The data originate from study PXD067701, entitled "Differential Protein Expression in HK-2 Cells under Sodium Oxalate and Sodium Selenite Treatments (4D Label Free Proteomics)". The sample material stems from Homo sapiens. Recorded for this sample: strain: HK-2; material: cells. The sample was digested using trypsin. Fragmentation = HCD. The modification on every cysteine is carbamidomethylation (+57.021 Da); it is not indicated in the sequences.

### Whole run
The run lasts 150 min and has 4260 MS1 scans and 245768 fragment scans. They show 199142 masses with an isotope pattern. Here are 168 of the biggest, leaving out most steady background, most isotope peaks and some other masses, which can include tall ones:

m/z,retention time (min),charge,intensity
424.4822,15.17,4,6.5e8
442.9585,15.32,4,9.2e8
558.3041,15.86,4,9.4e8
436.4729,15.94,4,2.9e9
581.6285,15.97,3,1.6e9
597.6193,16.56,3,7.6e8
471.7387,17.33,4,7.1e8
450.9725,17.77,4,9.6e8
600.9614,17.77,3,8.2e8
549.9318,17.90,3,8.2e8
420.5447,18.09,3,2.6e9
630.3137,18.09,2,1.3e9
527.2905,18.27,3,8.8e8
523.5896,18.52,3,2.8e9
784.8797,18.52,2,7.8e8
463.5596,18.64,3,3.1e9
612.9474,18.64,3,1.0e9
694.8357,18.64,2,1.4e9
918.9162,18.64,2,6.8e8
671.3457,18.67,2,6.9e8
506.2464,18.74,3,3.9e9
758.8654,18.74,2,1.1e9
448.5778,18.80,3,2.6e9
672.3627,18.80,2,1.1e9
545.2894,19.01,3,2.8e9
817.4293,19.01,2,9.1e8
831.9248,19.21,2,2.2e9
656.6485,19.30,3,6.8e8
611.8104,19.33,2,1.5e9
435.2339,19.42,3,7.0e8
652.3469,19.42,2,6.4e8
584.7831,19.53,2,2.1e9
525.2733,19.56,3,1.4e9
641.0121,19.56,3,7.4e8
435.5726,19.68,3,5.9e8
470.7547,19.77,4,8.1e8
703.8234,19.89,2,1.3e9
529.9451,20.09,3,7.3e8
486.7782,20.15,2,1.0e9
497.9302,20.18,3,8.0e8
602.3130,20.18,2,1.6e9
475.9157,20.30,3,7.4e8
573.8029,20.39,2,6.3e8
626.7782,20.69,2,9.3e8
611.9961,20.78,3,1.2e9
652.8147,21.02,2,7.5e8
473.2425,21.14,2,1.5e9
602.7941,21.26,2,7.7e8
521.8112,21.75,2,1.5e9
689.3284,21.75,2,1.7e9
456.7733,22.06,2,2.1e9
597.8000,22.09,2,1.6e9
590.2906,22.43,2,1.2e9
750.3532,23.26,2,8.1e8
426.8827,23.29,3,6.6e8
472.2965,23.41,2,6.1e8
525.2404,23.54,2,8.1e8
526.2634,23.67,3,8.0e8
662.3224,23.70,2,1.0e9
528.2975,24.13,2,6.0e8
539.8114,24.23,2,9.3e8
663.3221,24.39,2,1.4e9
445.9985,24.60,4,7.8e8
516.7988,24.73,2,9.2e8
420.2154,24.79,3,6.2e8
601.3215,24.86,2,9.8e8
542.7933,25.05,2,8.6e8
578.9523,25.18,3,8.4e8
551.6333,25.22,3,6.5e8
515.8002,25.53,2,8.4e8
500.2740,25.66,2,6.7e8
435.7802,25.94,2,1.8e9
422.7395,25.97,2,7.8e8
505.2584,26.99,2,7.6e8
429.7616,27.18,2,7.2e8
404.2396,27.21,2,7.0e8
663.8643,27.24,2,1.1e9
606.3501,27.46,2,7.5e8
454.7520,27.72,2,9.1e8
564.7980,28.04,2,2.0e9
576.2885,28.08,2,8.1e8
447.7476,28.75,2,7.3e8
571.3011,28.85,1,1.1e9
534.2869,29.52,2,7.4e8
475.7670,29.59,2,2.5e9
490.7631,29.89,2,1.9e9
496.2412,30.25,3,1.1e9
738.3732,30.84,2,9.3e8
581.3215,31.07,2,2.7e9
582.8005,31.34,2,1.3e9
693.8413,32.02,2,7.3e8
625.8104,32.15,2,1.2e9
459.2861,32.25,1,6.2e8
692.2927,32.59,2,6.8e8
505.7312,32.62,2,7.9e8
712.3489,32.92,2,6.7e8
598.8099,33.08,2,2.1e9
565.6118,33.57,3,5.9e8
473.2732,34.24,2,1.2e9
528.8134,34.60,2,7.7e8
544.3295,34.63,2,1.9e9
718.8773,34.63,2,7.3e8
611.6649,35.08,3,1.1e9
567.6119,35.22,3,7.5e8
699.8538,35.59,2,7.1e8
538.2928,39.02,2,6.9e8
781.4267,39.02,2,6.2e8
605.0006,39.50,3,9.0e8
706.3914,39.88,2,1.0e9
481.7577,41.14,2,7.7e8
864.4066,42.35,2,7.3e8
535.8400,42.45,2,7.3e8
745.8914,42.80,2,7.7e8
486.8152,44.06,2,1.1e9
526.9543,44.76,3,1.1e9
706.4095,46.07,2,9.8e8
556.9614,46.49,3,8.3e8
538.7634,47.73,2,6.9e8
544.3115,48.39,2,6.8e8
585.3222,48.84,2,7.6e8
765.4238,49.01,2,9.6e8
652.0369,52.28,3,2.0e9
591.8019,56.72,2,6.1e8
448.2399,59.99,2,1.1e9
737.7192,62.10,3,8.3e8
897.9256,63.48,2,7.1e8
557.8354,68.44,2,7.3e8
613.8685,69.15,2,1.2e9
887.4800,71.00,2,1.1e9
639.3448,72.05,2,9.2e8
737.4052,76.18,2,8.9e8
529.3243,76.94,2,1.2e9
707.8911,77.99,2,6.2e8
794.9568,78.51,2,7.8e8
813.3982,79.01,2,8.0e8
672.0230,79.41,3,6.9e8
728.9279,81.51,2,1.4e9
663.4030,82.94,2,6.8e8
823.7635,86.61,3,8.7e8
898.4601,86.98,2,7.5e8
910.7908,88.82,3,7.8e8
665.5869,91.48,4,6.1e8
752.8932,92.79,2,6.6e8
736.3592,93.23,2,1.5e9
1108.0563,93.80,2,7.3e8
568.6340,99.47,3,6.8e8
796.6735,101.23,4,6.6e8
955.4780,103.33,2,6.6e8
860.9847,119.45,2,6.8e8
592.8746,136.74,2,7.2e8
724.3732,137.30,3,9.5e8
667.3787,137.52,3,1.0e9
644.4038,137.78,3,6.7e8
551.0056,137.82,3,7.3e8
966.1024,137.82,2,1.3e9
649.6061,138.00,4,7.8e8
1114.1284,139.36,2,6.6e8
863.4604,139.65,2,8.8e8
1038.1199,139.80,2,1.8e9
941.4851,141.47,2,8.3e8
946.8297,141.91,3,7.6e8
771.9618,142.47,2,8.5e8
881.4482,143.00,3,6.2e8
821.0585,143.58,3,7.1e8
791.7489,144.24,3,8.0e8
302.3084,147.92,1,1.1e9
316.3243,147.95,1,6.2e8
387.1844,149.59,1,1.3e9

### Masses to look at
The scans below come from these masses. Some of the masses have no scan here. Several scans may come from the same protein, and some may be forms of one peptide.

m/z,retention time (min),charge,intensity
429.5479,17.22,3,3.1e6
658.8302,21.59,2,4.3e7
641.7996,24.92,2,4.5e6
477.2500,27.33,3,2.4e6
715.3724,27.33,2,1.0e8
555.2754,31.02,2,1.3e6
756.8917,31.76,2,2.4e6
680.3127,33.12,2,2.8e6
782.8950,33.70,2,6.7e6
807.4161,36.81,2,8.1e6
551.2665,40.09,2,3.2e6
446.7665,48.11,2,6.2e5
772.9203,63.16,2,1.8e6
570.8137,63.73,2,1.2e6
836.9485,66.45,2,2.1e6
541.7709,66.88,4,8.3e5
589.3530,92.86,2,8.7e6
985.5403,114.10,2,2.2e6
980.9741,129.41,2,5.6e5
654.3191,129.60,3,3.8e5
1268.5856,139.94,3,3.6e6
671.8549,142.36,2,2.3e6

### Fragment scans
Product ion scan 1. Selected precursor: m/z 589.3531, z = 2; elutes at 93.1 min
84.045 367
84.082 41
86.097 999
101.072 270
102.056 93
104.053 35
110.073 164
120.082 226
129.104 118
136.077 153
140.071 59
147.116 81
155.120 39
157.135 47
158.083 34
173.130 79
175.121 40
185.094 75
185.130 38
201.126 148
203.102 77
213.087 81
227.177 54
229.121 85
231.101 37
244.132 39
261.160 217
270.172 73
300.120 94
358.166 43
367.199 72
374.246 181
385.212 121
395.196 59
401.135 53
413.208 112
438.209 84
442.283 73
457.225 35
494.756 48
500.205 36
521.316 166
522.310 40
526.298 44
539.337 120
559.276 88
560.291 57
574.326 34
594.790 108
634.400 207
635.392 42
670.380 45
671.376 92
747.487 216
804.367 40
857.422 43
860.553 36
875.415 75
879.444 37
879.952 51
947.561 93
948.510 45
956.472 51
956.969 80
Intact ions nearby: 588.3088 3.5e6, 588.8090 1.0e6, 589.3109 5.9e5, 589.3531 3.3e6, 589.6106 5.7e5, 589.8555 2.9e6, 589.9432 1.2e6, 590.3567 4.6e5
Top candidate: ETSIILFLNK
Probability correct: 0.99
From: Guanine nucleotide-binding protein G(i) subunit alpha-3 (GNAI3, P08754)
Assigned peaks:
- E-H2O immonium, 84.045
- K-NH3 immonium, 84.082
- L/I immonium, 86.097
- a1, 102.056
- F immonium, 120.082
- y1-H2O, 129.104
- y1, 147.116
- internal-SI-CO, 173.130
- internal-SI, 201.126
- a2, 203.102
- b2-H2O, 213.087
- internal-II, 227.177
- b2, 231.101
- y2-NH3, 244.132
- y2, 261.160
- b3-H2O, 300.120
- y3, 374.246
- b4-H2O, 413.208
- y4, 521.316
- b5-H2O, 526.298
- y5, 634.400
- y6, 747.487

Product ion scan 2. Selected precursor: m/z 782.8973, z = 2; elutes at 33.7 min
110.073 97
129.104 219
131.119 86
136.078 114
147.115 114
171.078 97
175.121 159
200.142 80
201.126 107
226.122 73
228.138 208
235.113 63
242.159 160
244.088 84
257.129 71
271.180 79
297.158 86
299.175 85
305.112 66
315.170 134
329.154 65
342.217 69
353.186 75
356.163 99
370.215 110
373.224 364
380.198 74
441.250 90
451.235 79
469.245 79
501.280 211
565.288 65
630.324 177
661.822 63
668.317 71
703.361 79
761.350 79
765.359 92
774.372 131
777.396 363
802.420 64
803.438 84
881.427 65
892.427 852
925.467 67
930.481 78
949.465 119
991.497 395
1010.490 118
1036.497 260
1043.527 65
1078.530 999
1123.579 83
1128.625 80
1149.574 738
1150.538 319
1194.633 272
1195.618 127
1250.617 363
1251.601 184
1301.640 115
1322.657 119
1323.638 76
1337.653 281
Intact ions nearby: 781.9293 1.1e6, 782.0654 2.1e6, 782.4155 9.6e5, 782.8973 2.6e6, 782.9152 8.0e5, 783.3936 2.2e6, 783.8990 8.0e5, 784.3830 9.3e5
Top candidate: GGISTASVDFEQPTR
Probability correct: 0.99
From: RNA-binding protein 10 (RBM10, P98175)
Assigned peaks:
- y1, 175.121
- a3, 200.142
- internal-IS, 201.126
- internal-QP, 226.122
- b3, 228.138
- b4-H2O, 297.158
- b4, 315.170
- y3, 373.224
- b6-H2O, 469.245
- y4, 501.280
- y5, 630.324
- p-NH3^2, 774.372
- y6, 777.396
- y7, 892.427
- y8, 991.497
- y9, 1078.530
- y10, 1149.574
- y11, 1250.617
- y12, 1337.653

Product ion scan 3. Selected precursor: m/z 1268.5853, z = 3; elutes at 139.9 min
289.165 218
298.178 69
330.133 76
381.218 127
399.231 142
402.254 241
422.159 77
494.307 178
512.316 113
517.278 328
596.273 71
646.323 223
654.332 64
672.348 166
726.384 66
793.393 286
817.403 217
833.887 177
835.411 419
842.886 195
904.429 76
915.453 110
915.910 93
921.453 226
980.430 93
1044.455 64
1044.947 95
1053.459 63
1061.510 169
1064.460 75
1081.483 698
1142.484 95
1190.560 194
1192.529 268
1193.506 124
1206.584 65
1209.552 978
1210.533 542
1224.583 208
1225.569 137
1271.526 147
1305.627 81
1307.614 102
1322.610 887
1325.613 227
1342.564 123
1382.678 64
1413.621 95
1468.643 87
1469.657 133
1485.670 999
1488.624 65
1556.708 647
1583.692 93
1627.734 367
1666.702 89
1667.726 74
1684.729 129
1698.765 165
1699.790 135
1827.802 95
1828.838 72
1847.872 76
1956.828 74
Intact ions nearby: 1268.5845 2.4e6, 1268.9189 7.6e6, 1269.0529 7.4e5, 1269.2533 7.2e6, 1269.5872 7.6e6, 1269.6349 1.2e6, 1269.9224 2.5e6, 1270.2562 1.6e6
Top candidate: SPLTICYPEYTGSNTYEEAAAYIQCQFEDLNR
Probability correct: 0.99
From: Guanine nucleotide-binding protein G(i) subunit alpha-3 (GNAI3, P08754)
Assigned peaks:
- y2, 289.165
- b3, 298.178
- internal-EEA, 330.133
- b4-H2O, 381.218
- b4, 399.231
- y3, 402.254
- internal-YEE, 422.159
- b5-H2O, 494.307
- b5, 512.316
- y4, 517.278
- y9-H2O^2, 596.273
- y5, 646.323
- b6-H2O, 654.332
- b6, 672.348
- y6, 793.393
- b7-H2O, 817.403
- b7, 835.411
- y7-NH3, 904.429
- y7, 921.453
- b9, 1061.510
- y8-NH3, 1064.460
- y8, 1081.483
- y9-NH3, 1192.529
- b10-H2O, 1206.584
- y9, 1209.552
- b10, 1224.583
- y10-NH3, 1305.627
- b11-H2O, 1307.614
- y10, 1322.610
- b11, 1325.613
- y11-NH3, 1468.643
- b13, 1469.657
- y11, 1485.670
- y12, 1556.708
- b14, 1583.692
- y13, 1627.734
- b15-NH3, 1667.726
- b15, 1684.729
- y14, 1698.765
- y15, 1827.802

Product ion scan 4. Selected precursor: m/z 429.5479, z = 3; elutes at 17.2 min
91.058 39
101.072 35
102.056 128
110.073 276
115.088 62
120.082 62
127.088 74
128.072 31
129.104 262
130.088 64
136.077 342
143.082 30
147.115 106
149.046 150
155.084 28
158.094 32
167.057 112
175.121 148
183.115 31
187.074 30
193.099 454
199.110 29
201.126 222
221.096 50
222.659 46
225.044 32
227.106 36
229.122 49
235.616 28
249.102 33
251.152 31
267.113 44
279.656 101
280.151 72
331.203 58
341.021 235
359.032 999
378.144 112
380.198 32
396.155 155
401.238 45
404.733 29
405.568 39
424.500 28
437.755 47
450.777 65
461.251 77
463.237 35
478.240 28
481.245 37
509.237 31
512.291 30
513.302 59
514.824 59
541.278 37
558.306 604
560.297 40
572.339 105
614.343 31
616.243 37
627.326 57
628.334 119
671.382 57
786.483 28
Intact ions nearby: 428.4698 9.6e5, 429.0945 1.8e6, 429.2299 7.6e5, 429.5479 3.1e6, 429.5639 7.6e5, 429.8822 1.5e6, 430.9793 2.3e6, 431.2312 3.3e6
Top candidate: GYEEHIPGQTR
Probability correct: 0.99
From: Clustered mitochondria protein homolog (CLUH, O75153)
Assigned peaks:
- Q immonium, 101.072
- E immonium, 102.056
- H immonium, 110.073
- Y immonium, 136.077
- y1-NH3, 158.094
- y1, 175.121
- a2, 193.099
- b2, 221.096
- y5^2, 279.656
- internal-EEH-H2O, 378.144
- internal-EHI, 380.198
- internal-EEH, 396.155
- y7^2, 404.733
- y4, 461.251
- y5-NH3, 541.278
- y5, 558.306
- b5, 616.243
- y6, 671.382

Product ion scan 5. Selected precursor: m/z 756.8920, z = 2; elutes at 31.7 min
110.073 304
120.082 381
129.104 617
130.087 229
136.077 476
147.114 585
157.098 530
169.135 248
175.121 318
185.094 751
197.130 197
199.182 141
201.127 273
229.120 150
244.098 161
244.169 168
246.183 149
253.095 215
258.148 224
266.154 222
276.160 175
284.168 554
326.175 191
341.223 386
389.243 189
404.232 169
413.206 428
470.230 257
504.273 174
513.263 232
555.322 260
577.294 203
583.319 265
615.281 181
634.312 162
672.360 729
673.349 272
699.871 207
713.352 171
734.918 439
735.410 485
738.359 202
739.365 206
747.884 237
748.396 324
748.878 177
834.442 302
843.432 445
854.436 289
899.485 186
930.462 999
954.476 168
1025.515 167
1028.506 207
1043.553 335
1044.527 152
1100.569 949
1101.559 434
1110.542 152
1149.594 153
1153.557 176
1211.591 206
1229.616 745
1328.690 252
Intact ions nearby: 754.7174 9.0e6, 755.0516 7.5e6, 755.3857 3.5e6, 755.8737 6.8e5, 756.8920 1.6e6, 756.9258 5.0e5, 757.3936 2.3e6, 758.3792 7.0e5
Top candidate: SPVEGLSGNPADLEK
Probability correct: 0.99
From: Plasma membrane calcium-transporting ATPase 4 (ATP2B4, P23634)
Assigned peaks:
- y1-H2O, 129.104
- y1-NH3, 130.087
- y1, 147.114
- a2, 157.098
- internal-PV-CO, 169.135
- b2, 185.094
- internal-PV, 197.130
- internal-LS, 201.127
- internal-VE, 229.120
- y2-H2O, 258.148
- b3-H2O, 266.154
- y2, 276.160
- b3, 284.168
- internal-PVE, 326.175
- y3, 389.243
- b4, 413.206
- b5, 470.230
- y4, 504.273
- a6, 555.322
- b6, 583.319
- y6, 672.360
- p-H2O^2, 747.884
- y8, 843.432
- y9, 930.462
- y10, 1043.553
- y11, 1100.569
- y12-H2O, 1211.591
- y12, 1229.616
- y13, 1328.690

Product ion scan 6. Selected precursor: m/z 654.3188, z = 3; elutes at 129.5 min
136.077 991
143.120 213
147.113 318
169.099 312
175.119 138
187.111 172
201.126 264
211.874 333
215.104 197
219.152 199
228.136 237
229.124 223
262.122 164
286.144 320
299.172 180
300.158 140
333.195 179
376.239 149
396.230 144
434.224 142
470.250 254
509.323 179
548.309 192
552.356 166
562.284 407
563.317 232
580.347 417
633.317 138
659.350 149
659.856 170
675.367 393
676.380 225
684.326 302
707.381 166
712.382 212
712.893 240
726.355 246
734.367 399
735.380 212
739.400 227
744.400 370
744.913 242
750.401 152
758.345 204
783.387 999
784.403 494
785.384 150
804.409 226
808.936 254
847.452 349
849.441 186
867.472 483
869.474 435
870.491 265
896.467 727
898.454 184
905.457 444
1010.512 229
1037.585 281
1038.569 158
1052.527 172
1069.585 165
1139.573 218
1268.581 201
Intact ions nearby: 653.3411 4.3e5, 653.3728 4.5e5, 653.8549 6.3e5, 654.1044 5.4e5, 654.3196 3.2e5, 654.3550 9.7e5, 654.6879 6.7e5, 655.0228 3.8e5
Top candidate: VFDESLSMFTELQQMR
Probability correct: 0.90
From: Peptidylprolyl isomerase domain and WD repeat-containing protein 1 (PPWD1, Q96BP3)
Assigned peaks:
- y1, 175.119
- a2, 219.152
- y3, 434.224
- y4, 562.284
- y5, 675.367
- y6, 804.409
- y7, 905.457
- y8, 1052.527

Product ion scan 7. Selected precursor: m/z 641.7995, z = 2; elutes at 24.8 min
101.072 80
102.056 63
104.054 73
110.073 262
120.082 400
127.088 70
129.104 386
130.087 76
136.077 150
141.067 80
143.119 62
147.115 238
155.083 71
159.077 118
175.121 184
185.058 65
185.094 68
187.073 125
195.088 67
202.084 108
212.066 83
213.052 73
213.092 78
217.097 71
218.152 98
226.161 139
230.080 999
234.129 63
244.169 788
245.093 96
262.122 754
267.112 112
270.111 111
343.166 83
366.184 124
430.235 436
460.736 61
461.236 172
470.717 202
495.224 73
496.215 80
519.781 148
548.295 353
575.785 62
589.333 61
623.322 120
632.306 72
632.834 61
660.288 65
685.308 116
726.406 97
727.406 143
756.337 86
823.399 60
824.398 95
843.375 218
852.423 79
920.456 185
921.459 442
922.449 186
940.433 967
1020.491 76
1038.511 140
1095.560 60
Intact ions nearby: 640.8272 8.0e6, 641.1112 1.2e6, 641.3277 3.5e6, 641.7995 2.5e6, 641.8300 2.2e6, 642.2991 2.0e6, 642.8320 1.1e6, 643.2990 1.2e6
Top candidate: DNLPSASMYER
Probability correct: 0.99
From: Peptidylprolyl isomerase domain and WD repeat-containing protein 1 (PPWD1, Q96BP3)
Assigned peaks:
- E immonium, 102.056
- M immonium, 104.054
- Y immonium, 136.077
- y1, 175.121
- a2, 202.084
- b2-H2O, 212.066
- b2-NH3, 213.052
- b2, 230.080
- b3, 343.166
- y8^2, 470.717
- y6, 756.337
- y7, 843.375
- y8, 940.433

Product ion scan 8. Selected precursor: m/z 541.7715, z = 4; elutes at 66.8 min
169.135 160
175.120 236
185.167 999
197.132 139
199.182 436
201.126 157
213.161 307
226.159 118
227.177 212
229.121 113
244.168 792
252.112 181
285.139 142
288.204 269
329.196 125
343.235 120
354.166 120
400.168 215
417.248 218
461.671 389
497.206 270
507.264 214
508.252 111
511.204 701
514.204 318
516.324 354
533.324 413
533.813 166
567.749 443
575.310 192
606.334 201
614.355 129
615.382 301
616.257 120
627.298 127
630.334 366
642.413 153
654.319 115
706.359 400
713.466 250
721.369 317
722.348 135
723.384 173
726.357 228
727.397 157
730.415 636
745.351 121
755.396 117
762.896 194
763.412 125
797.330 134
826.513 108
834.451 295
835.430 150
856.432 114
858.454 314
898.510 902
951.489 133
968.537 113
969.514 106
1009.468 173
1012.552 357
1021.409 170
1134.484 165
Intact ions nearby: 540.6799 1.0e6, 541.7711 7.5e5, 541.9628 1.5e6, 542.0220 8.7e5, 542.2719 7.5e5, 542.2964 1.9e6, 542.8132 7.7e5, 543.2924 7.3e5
Top candidate: SHNDEHSDVLPVLDVCSLK
Probability correct: 0.90
From: E3 ubiquitin-protein ligase UBR5 (UBR5, O95071)
Assigned peaks:
- b8^2, 461.671
- y4, 507.264
- b9^2, 511.204
- b10^2, 567.749
- y5, 606.334
- y6, 721.369
- b13^2, 722.348
- y7, 834.451
- b18^2, 1009.468
- y9-H2O, 1012.552
- b9, 1021.409
- b10, 1134.484

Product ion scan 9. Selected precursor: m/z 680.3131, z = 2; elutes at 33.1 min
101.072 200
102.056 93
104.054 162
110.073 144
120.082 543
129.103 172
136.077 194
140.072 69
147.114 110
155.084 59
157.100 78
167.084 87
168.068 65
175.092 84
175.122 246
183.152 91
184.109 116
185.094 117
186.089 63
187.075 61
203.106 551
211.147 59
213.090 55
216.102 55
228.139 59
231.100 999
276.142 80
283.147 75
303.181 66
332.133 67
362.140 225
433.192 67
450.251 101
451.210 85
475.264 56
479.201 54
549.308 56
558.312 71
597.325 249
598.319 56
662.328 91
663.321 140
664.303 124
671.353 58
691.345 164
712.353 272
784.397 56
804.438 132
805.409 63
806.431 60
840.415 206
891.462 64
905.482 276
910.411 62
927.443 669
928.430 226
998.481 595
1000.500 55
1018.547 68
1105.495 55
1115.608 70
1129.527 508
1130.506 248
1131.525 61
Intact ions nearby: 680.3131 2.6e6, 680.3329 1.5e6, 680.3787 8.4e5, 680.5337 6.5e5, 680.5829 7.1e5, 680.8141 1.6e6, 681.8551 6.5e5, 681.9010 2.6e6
Top candidate: TEMASQDFFQR
Probability correct: 0.99
From: AP-2 complex subunit alpha-2 (AP2A2, O94973)
Assigned peaks:
- Q immonium, 101.072
- E immonium, 102.056
- M immonium, 104.054
- F immonium, 120.082
- y1, 175.122
- a2, 203.106
- b2-H2O, 213.090
- internal-SQ, 216.102
- b2, 231.100
- y2, 303.181
- internal-EMA, 332.133
- b3, 362.140
- y3, 450.251
- y4, 597.325
- y5, 712.353
- y6, 840.415
- y7-NH3, 910.411
- y7, 927.443
- y8, 998.481
- y9, 1129.527

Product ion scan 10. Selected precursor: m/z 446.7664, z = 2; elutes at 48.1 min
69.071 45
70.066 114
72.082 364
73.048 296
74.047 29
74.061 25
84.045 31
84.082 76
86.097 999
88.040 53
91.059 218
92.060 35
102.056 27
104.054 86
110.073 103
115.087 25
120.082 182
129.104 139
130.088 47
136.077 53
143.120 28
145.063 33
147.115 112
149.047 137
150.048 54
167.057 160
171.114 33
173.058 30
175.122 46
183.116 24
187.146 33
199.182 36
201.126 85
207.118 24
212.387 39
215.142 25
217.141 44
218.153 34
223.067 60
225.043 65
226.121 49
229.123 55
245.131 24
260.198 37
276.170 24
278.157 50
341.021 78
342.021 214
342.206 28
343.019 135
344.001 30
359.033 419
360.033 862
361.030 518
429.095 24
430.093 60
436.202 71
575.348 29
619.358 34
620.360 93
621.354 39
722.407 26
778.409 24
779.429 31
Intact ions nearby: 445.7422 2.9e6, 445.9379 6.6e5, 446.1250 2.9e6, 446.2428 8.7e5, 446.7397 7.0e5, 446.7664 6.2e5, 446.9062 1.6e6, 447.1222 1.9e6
Top candidate: LGFVTDLK
Probability correct: 0.65
Close rivals: anything else (confidence 0.35)
From: Plasma membrane calcium-transporting ATPase 4 (ATP2B4, P23634), if the peptide is right
Assigned peaks:
- V immonium, 72.082
- T immonium, 74.061
- K-NH3 immonium, 84.082
- L/I immonium, 86.097
- D immonium, 88.040
- F immonium, 120.082
- y1-H2O, 129.104
- y1-NH3, 130.088
- a2, 143.120
- y1, 147.115
- b2, 171.114
- y2, 260.198
- y5, 575.348
- y6, 722.407
- y7, 779.429

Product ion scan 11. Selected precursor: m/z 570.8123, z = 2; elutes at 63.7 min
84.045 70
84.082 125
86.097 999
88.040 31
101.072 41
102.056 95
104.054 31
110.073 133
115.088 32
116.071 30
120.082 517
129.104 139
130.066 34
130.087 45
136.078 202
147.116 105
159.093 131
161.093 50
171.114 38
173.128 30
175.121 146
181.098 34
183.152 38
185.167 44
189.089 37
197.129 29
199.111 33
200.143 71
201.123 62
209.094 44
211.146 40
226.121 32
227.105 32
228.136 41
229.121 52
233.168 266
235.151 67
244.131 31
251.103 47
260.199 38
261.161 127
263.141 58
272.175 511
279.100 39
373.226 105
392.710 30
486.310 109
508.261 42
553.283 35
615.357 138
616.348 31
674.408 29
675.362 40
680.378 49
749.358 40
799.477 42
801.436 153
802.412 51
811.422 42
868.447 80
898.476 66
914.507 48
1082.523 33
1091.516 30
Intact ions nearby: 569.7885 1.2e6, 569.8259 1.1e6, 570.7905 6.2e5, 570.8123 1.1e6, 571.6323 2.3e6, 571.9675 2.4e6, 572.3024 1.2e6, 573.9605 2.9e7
Top candidate: EPIWELPTR
Probability correct: 0.98
From: FH1/FH2 domain-containing protein 1 (FHOD1, Q9Y613)
Assigned peaks:
- E-H2O immonium, 84.045
- L/I immonium, 86.097
- a1, 102.056
- W immonium, 159.093
- y1, 175.121
- a2, 199.111
- b2-H2O, 209.094
- b2, 227.105
- y3, 373.226
- y6-NH3^2, 392.710
- y4, 486.310
- b4-H2O, 508.261
- y5, 615.357
- y6, 801.436

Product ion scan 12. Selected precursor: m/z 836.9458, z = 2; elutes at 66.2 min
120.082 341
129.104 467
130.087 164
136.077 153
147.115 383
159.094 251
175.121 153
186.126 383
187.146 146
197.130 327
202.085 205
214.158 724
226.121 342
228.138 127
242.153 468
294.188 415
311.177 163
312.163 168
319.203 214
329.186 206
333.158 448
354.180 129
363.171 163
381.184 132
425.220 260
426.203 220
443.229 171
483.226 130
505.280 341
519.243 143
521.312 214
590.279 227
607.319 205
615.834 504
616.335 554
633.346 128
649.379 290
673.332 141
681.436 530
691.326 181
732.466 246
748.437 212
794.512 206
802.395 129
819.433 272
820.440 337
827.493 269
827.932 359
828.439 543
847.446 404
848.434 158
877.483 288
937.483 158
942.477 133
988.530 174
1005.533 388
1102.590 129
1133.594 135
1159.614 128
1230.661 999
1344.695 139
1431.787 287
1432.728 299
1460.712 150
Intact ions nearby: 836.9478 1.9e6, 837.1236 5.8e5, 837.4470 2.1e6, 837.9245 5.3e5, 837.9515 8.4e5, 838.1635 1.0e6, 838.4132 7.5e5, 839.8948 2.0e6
Top candidate: QLSNPQQEVQNIFK
Probability correct: 0.99
From: AP-2 complex subunit alpha-2 (AP2A2, O94973)
Assigned peaks:
- F immonium, 120.082
- y1-H2O, 129.104
- y1-NH3, 130.087
- y1, 147.115
- internal-SN, 202.085
- a2, 214.158
- internal-PQ, 226.121
- internal-VQ, 228.138
- b2, 242.153
- y2, 294.188
- b3-H2O, 311.177
- b3-NH3, 312.163
- b3, 329.186
- internal-PQQ, 354.180
- b4-H2O, 425.220
- b4-NH3, 426.203
- b4, 443.229
- internal-PQQE, 483.226
- y4, 521.312
- y10-NH3^2, 607.319
- y10^2, 615.834
- y10^2 isotope, 616.335
- y5, 649.379
- y6, 748.437
- p-H2O^2, 827.932
- p-NH3^2, 828.439
- y7, 877.483
- y8-NH3, 988.530
- y8, 1005.533
- y9, 1133.594
- y10, 1230.661
- y11, 1344.695

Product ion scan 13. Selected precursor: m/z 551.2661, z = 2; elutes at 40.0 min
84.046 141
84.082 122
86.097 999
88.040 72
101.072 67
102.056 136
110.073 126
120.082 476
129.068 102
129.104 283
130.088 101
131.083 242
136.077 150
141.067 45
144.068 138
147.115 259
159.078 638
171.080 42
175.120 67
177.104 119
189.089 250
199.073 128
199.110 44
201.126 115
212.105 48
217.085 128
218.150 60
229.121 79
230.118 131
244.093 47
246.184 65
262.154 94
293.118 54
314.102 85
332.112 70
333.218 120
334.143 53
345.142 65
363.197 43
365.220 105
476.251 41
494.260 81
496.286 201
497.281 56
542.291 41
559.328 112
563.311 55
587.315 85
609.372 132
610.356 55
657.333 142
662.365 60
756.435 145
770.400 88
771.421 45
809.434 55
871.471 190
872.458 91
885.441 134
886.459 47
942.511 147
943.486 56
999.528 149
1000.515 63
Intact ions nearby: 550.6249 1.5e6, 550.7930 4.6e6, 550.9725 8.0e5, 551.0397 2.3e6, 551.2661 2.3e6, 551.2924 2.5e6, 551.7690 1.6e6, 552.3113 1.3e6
Top candidate: DTDLYEFAK
Probability correct: 0.99
From: Peptidylprolyl isomerase domain and WD repeat-containing protein 1 (PPWD1, Q96BP3)
Assigned peaks:
- E-H2O immonium, 84.046
- K-NH3 immonium, 84.082
- L/I immonium, 86.097
- a1, 88.040
- E immonium, 102.056
- F immonium, 120.082
- y1-H2O, 129.104
- y1-NH3, 130.088
- Y immonium, 136.077
- y1, 147.115
- a2, 189.089
- b2-H2O, 199.073
- y2-NH3, 201.126
- b2, 217.085
- y2, 218.150
- internal-DL, 229.121
- b3-H2O, 314.102
- b3, 332.112
- y3, 365.220
- y4-H2O, 476.251
- y4, 494.260
- y5, 657.333
- y6, 770.400
- y7, 885.441

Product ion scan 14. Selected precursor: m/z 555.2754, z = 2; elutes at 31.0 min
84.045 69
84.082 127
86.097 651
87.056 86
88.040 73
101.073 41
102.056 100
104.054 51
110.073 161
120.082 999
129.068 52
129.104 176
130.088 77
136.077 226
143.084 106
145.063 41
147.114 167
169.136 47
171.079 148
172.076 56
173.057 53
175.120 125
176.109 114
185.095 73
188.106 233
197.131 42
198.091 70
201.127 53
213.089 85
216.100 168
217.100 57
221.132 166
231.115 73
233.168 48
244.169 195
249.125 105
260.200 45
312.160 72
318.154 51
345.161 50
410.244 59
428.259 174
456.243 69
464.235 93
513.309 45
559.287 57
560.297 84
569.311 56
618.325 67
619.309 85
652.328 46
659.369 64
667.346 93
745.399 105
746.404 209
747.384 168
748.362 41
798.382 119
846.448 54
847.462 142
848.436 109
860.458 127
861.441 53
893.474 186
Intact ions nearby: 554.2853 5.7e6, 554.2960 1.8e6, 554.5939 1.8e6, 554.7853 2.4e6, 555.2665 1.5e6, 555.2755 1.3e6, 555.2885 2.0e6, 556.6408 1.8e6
Top candidate: DPVMYESLR
Probability correct: 0.50
Close rivals: anything else (confidence 0.50)
From: E3 ubiquitin-protein ligase UBR5 (UBR5, O95071), if the peptide is right
Assigned peaks:
- E-H2O immonium, 84.045
- L/I immonium, 86.097
- a1, 88.040
- E immonium, 102.056
- M immonium, 104.054
- Y immonium, 136.077
- y1, 175.120
- a2, 185.095
- b2, 213.089
- b3, 312.160
- y5, 667.346
- y6, 798.382

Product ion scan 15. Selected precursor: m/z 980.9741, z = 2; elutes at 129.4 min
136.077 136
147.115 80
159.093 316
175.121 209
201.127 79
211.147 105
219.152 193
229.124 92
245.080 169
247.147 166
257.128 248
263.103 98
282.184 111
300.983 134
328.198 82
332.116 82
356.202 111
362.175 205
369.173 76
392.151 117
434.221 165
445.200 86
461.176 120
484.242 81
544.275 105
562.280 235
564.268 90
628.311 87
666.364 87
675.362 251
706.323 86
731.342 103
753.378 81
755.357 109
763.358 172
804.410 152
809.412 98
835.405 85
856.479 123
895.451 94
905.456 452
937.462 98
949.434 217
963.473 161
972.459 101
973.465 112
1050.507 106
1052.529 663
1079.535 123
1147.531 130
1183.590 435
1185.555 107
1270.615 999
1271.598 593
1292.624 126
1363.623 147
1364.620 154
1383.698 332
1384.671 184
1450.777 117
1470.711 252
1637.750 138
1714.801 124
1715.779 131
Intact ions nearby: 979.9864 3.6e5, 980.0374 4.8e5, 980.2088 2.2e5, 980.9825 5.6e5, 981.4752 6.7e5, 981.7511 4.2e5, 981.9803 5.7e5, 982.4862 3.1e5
The same neutral mass as scan 6, at another charge and at about the same time. Shared peaks include that scan's y1, y3, y4, y5, y6, y7 and y8.
Top candidate: VFDESLSMFTELQQMR
Probability correct: 0.99
From: Peptidylprolyl isomerase domain and WD repeat-containing protein 1 (PPWD1, Q96BP3)
Assigned peaks:
- y1, 175.121
- internal-SL, 201.127
- a2, 219.152
- internal-DE, 245.080
- b2, 247.147
- internal-QQ, 257.128
- internal-FD, 263.103
- b3, 362.175
- internal-FDE, 392.151
- y3, 434.221
- internal-DESL, 445.200
- y4-H2O, 544.275
- y4, 562.280
- y5, 675.362
- y6, 804.410
- y7, 905.456
- p-NH3^2, 972.459
- y8, 1052.529
- y9, 1183.590
- y10, 1270.615
- y11, 1383.698
- y12, 1470.711
- b14-H2O, 1637.750
- y14, 1714.801

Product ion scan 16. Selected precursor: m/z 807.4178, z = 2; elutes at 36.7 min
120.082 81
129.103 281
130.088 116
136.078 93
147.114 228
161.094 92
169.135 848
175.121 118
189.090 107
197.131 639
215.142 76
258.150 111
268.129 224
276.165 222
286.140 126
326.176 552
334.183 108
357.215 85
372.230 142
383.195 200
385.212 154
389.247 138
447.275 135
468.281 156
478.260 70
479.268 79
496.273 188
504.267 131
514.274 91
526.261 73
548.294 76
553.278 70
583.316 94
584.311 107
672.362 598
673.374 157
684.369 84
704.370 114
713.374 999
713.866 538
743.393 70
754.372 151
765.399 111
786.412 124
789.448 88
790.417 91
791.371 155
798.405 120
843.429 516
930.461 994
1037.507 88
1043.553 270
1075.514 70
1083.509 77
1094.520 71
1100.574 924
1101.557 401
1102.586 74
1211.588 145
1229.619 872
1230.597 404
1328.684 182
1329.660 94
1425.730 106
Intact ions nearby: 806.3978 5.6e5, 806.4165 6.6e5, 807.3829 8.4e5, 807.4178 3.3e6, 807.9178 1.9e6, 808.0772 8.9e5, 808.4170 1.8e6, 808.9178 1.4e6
Against scan 5, this peptide measures about 101.05 Da heavier. Recurring here: that scan's y4, y6, y8, y9, y10, y11, y12 and y13. Moved by the same mass: scan 5's b2 to 286.140 (b3 here), b3 to 385.212 (b4 here), b6 to 684.369 (b7 here).
Top candidate: TSPVEGLSGNPADLEK
Probability correct: 0.99
From: Plasma membrane calcium-transporting ATPase 4 (ATP2B4, P23634)
Assigned peaks:
- y1-H2O, 129.103
- y1-NH3, 130.088
- y1, 147.114
- a2, 161.094
- internal-PV-CO, 169.135
- b2, 189.090
- internal-PV, 197.131
- a3, 258.150
- b3-H2O, 268.129
- b3, 286.140
- internal-PVE, 326.176
- a4, 357.215
- internal-PVEG, 383.195
- b4, 385.212
- y3, 389.247
- y4, 504.267
- b6-H2O, 553.278
- internal-PVEGLS, 583.316
- y6, 672.362
- b7, 684.369
- y14-H2O^2, 704.370
- y14^2, 713.374
- y7, 786.412
- p-H2O^2, 798.405
- y8, 843.429
- y9, 930.461
- y10, 1043.553
- y11, 1100.574
- y12-H2O, 1211.588
- y12, 1229.619
- y13, 1328.684
- y14, 1425.730

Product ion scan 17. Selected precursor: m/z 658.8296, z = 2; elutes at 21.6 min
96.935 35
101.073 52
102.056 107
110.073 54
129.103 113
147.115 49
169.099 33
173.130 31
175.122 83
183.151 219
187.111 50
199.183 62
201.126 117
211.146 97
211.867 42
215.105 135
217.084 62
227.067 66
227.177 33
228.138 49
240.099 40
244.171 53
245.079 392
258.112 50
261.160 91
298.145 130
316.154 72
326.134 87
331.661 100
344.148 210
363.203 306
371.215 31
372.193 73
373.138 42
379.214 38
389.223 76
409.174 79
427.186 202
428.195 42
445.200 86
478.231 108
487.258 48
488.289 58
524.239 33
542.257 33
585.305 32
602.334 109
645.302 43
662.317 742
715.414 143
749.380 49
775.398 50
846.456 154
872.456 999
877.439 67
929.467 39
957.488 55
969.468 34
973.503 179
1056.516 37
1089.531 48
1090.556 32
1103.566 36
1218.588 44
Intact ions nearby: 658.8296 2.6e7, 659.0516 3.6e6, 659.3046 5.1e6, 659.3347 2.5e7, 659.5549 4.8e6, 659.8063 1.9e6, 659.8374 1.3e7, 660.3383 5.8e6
Top candidate: EDVTPIPSDSTR
Probability correct: 0.99
From: Small ribosomal subunit protein uS11 (RPS14, P62263)
Assigned peaks:
- a1, 102.056
- internal-VT-CO, 173.130
- y1, 175.122
- internal-PI-CO, 183.151
- internal-DV-CO, 187.111
- internal-VT, 201.126
- internal-PI, 211.146
- internal-DV, 215.105
- a2, 217.084
- b2-H2O, 227.067
- b2, 245.079
- a3, 316.154
- b3-H2O, 326.134
- y6^2, 331.661
- b3, 344.148
- y3, 363.203
- b4-H2O, 427.186
- b4, 445.200
- y4, 478.231
- y9^2, 487.258
- b5-H2O, 524.239
- b5, 542.257
- y11-H2O^2, 585.305
- y6, 662.317
- y7, 775.398
- y8, 872.456
- y9, 973.503

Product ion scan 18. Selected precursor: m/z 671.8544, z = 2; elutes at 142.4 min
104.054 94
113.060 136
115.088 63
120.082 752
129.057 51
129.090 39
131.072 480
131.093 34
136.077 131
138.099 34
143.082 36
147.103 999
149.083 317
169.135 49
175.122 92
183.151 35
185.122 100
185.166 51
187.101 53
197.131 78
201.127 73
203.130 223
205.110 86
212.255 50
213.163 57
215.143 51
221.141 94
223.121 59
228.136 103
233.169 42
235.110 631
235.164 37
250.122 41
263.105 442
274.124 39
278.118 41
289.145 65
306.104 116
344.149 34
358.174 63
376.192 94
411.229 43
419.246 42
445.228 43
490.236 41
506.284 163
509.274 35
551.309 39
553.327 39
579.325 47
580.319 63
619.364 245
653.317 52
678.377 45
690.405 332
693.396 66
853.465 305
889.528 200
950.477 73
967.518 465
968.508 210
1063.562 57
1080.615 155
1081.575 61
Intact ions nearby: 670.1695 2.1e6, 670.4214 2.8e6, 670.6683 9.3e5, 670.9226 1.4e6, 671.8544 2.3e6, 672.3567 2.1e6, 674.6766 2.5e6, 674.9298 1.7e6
Top candidate: DFLNYALSLMR
Probability correct: 0.99
From: E3 ubiquitin-protein ligase UBR5 (UBR5, O95071)
Assigned peaks:
- M immonium, 104.054
- F immonium, 120.082
- Y immonium, 136.077
- y1, 175.122
- internal-LS, 201.127
- internal-LN, 228.136
- a2, 235.110
- internal-NY-CO, 250.122
- b2, 263.105
- internal-NY, 278.118
- b3-H2O, 358.174
- b3, 376.192
- y3, 419.246
- b4, 490.236
- y4, 506.284
- y5, 619.364
- y6, 690.405
- y7, 853.465
- y8-NH3, 950.477
- y8, 967.518
- y9-NH3, 1063.562
- y9, 1080.615

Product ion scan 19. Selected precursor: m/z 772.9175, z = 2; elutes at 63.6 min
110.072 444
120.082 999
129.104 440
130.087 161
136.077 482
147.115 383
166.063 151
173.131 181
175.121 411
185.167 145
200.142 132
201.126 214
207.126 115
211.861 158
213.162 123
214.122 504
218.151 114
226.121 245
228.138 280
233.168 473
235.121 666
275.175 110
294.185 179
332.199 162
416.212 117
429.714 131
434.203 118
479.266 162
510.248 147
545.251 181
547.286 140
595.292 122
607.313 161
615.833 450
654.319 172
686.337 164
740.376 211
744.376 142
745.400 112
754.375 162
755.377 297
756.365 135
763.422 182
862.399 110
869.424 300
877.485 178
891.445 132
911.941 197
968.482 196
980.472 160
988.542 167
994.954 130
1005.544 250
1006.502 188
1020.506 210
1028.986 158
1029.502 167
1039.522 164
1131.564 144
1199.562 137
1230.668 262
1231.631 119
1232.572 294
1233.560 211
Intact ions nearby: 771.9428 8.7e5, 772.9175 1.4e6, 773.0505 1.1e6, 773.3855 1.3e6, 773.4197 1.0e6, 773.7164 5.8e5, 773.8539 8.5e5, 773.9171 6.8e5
Compared with scan 12, this peptide measures about 128.06 Da lighter. Recurring here: that scan's y1, y2, y7, y8, y10 and y10^2. Moved by the same mass: scan 12's b3 to 201.126 (b2 here).
Top candidate: LSNPQQEVQNIFK
Probability correct: 0.99
From: AP-2 complex subunit alpha-2 (AP2A2, O94973)
Assigned peaks:
- F immonium, 120.082
- y1-H2O, 129.104
- y1-NH3, 130.087
- y1, 147.115
- a2, 173.131
- b2, 201.126
- y2, 294.185
- y10-NH3^2, 607.313
- y10^2, 615.833
- y7, 877.485
- y8-NH3, 988.542
- y8, 1005.544
- b9-H2O, 1006.502
- y10, 1230.668

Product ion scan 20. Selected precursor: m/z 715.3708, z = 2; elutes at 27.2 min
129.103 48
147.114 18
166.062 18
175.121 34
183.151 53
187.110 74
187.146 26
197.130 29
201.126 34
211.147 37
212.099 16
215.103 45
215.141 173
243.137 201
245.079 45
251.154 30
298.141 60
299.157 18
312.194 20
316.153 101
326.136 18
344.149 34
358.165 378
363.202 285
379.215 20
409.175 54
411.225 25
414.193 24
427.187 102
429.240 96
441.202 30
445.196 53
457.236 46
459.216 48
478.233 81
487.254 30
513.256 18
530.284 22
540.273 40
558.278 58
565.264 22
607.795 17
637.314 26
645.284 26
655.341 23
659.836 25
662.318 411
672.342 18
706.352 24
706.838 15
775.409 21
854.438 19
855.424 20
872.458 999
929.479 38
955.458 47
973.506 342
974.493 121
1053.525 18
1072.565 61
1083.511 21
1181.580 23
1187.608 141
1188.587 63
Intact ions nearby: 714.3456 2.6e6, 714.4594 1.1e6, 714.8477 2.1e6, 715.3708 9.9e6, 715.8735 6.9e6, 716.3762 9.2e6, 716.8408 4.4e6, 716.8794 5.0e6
Compared with scan 17, the neutral mass is about 113.08 Da heavier. Shared peaks include scan 17's y1, y3, y4, y6, y7, y8, y9 and y9^2. Shifted by that mass: scan 17's b2 to 358.165 (b3 here), b3 to 457.236 (b4 here), b4 to 558.278 (b5 here), b5 to 655.341 (b6 here).
Top candidate: IEDVTPIPSDSTR
Probability correct: 0.99
From: Small ribosomal subunit protein uS11 (RPS14, P62263)
Assigned peaks:
- y1, 175.121
- internal-PI-CO, 183.151
- internal-DV-CO, 187.110
- internal-VT, 201.126
- internal-PI, 211.147
- internal-DV, 215.103
- a2, 215.141
- b2, 243.137
- internal-ED, 245.079
- internal-DVT-H2O, 298.141
- internal-TPI, 312.194
- internal-DVT, 316.153
- internal-EDV-H2O, 326.136
- internal-EDV, 344.149
- b3, 358.165
- y3, 363.202
- a4, 429.240
- internal-EDVT, 445.196
- b4, 457.236
- y4, 478.233
- y9^2, 487.254
- b5-H2O, 540.273
- b5, 558.278
- y5, 565.264
- y6-NH3, 645.284
- b6, 655.341
- y6, 662.318
- y7, 775.409
- y8-H2O, 854.438
- y8-NH3, 855.424
- y8, 872.458
- y9, 973.506
- y10, 1072.565
- y11, 1187.608

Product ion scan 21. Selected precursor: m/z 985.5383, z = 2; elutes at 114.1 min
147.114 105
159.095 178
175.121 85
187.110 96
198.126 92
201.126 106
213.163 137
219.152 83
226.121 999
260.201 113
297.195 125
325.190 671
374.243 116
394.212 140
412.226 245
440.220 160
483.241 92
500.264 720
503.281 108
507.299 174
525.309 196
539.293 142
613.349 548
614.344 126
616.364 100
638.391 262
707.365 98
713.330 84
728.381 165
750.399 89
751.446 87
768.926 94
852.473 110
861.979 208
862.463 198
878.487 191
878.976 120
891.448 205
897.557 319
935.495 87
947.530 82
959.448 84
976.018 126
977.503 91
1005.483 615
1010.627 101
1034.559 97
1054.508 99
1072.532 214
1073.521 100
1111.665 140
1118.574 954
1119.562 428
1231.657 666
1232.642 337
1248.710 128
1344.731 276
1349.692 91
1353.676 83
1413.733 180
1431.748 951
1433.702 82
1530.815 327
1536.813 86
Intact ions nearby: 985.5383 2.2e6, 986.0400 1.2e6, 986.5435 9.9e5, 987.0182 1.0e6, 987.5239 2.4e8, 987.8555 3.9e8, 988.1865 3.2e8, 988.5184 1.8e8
Top candidate: DVPQVSLIINYDLPNNR
Probability correct: 0.99
From: Eukaryotic initiation factor 4A-III (EIF4A3, P38919)
Assigned peaks:
- y1, 175.121
- a2, 187.110
- internal-PQ-CO, 198.126
- internal-SL, 201.126
- internal-PQ, 226.121
- internal-VPQ, 325.190
- a4, 412.226
- b4, 440.220
- y4-NH3, 483.241
- y4, 500.264
- internal-PQVSL, 525.309
- b5, 539.293
- y5, 613.349
- internal-PQVSLI, 638.391
- y6, 728.381
- b8, 852.473
- y15^2, 878.487
- y7, 891.448
- y8, 1005.483
- y9, 1118.574
- y10, 1231.657
- y11, 1344.731
- y12-H2O, 1413.733
- y12, 1431.748
- y13, 1530.815

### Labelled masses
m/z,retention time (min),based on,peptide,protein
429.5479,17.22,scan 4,GYEEHIPGQTR,CLUH
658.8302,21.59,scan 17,EDVTPIPSDSTR,RPS14
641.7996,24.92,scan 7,DNLPSASMYER,PPWD1
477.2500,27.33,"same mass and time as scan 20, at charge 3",IEDVTPIPSDSTR,RPS14
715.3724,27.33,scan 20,IEDVTPIPSDSTR,RPS14
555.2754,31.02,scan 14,DPVMYESLR (only a guess),"UBR5, if the peptide is right"
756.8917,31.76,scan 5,SPVEGLSGNPADLEK,ATP2B4
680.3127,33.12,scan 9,TEMASQDFFQR,AP2A2
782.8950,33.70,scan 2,GGISTASVDFEQPTR,RBM10
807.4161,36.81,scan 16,TSPVEGLSGNPADLEK,ATP2B4
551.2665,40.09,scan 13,DTDLYEFAK,PPWD1
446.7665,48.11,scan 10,LGFVTDLK (uncertain),"ATP2B4, if the peptide is right"
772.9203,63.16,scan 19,LSNPQQEVQNIFK,AP2A2
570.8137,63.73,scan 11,EPIWELPTR,FHOD1
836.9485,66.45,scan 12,QLSNPQQEVQNIFK,AP2A2
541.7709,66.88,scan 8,SHNDEHSDVLPVLDVCSLK,UBR5
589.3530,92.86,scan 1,ETSIILFLNK,GNAI3
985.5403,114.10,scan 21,DVPQVSLIINYDLPNNR,EIF4A3
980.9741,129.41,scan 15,VFDESLSMFTELQQMR,PPWD1
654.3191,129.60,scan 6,VFDESLSMFTELQQMR,PPWD1
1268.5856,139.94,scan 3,SPLTICYPEYTGSNTYEEAAAYIQCQFEDLNR,GNAI3
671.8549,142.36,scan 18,DFLNYALSLMR,UBR5

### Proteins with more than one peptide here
- Scans 1 and 3: 2 peptides of Guanine nucleotide-binding protein G(i) subunit alpha-3 (GNAI3, P08754). These scans cover residues 261-270 and 281-312 of its 354 residues.
- Scans 5 and 16: 2 peptides of Plasma membrane calcium-transporting ATPase 4 (ATP2B4, P23634). These scans cover residues 60-75 of its 1241 residues. Scan 10 may belong here too.
- Scans 6, 7, 13 and 15: 3 peptides of Peptidylprolyl isomerase domain and WD repeat-containing protein 1 (PPWD1, Q96BP3). These scans cover residues 75-85, 270-278 and 317-332 of its 646 residues.
- Scans 8 and 18: 2 peptides of E3 ubiquitin-protein ligase UBR5 (UBR5, O95071). These scans cover residues 1916-1945 of its 2799 residues. Scan 14 may belong here too.
- Scans 9, 12 and 19: 3 peptides of AP-2 complex subunit alpha-2 (AP2A2, O94973). These scans cover residues 830-840 and 843-856 of its 939 residues.
- Scans 17 and 20: 2 peptides of Small ribosomal subunit protein uS11 (RPS14, P62263). These scans cover residues 129-141 of its 151 residues.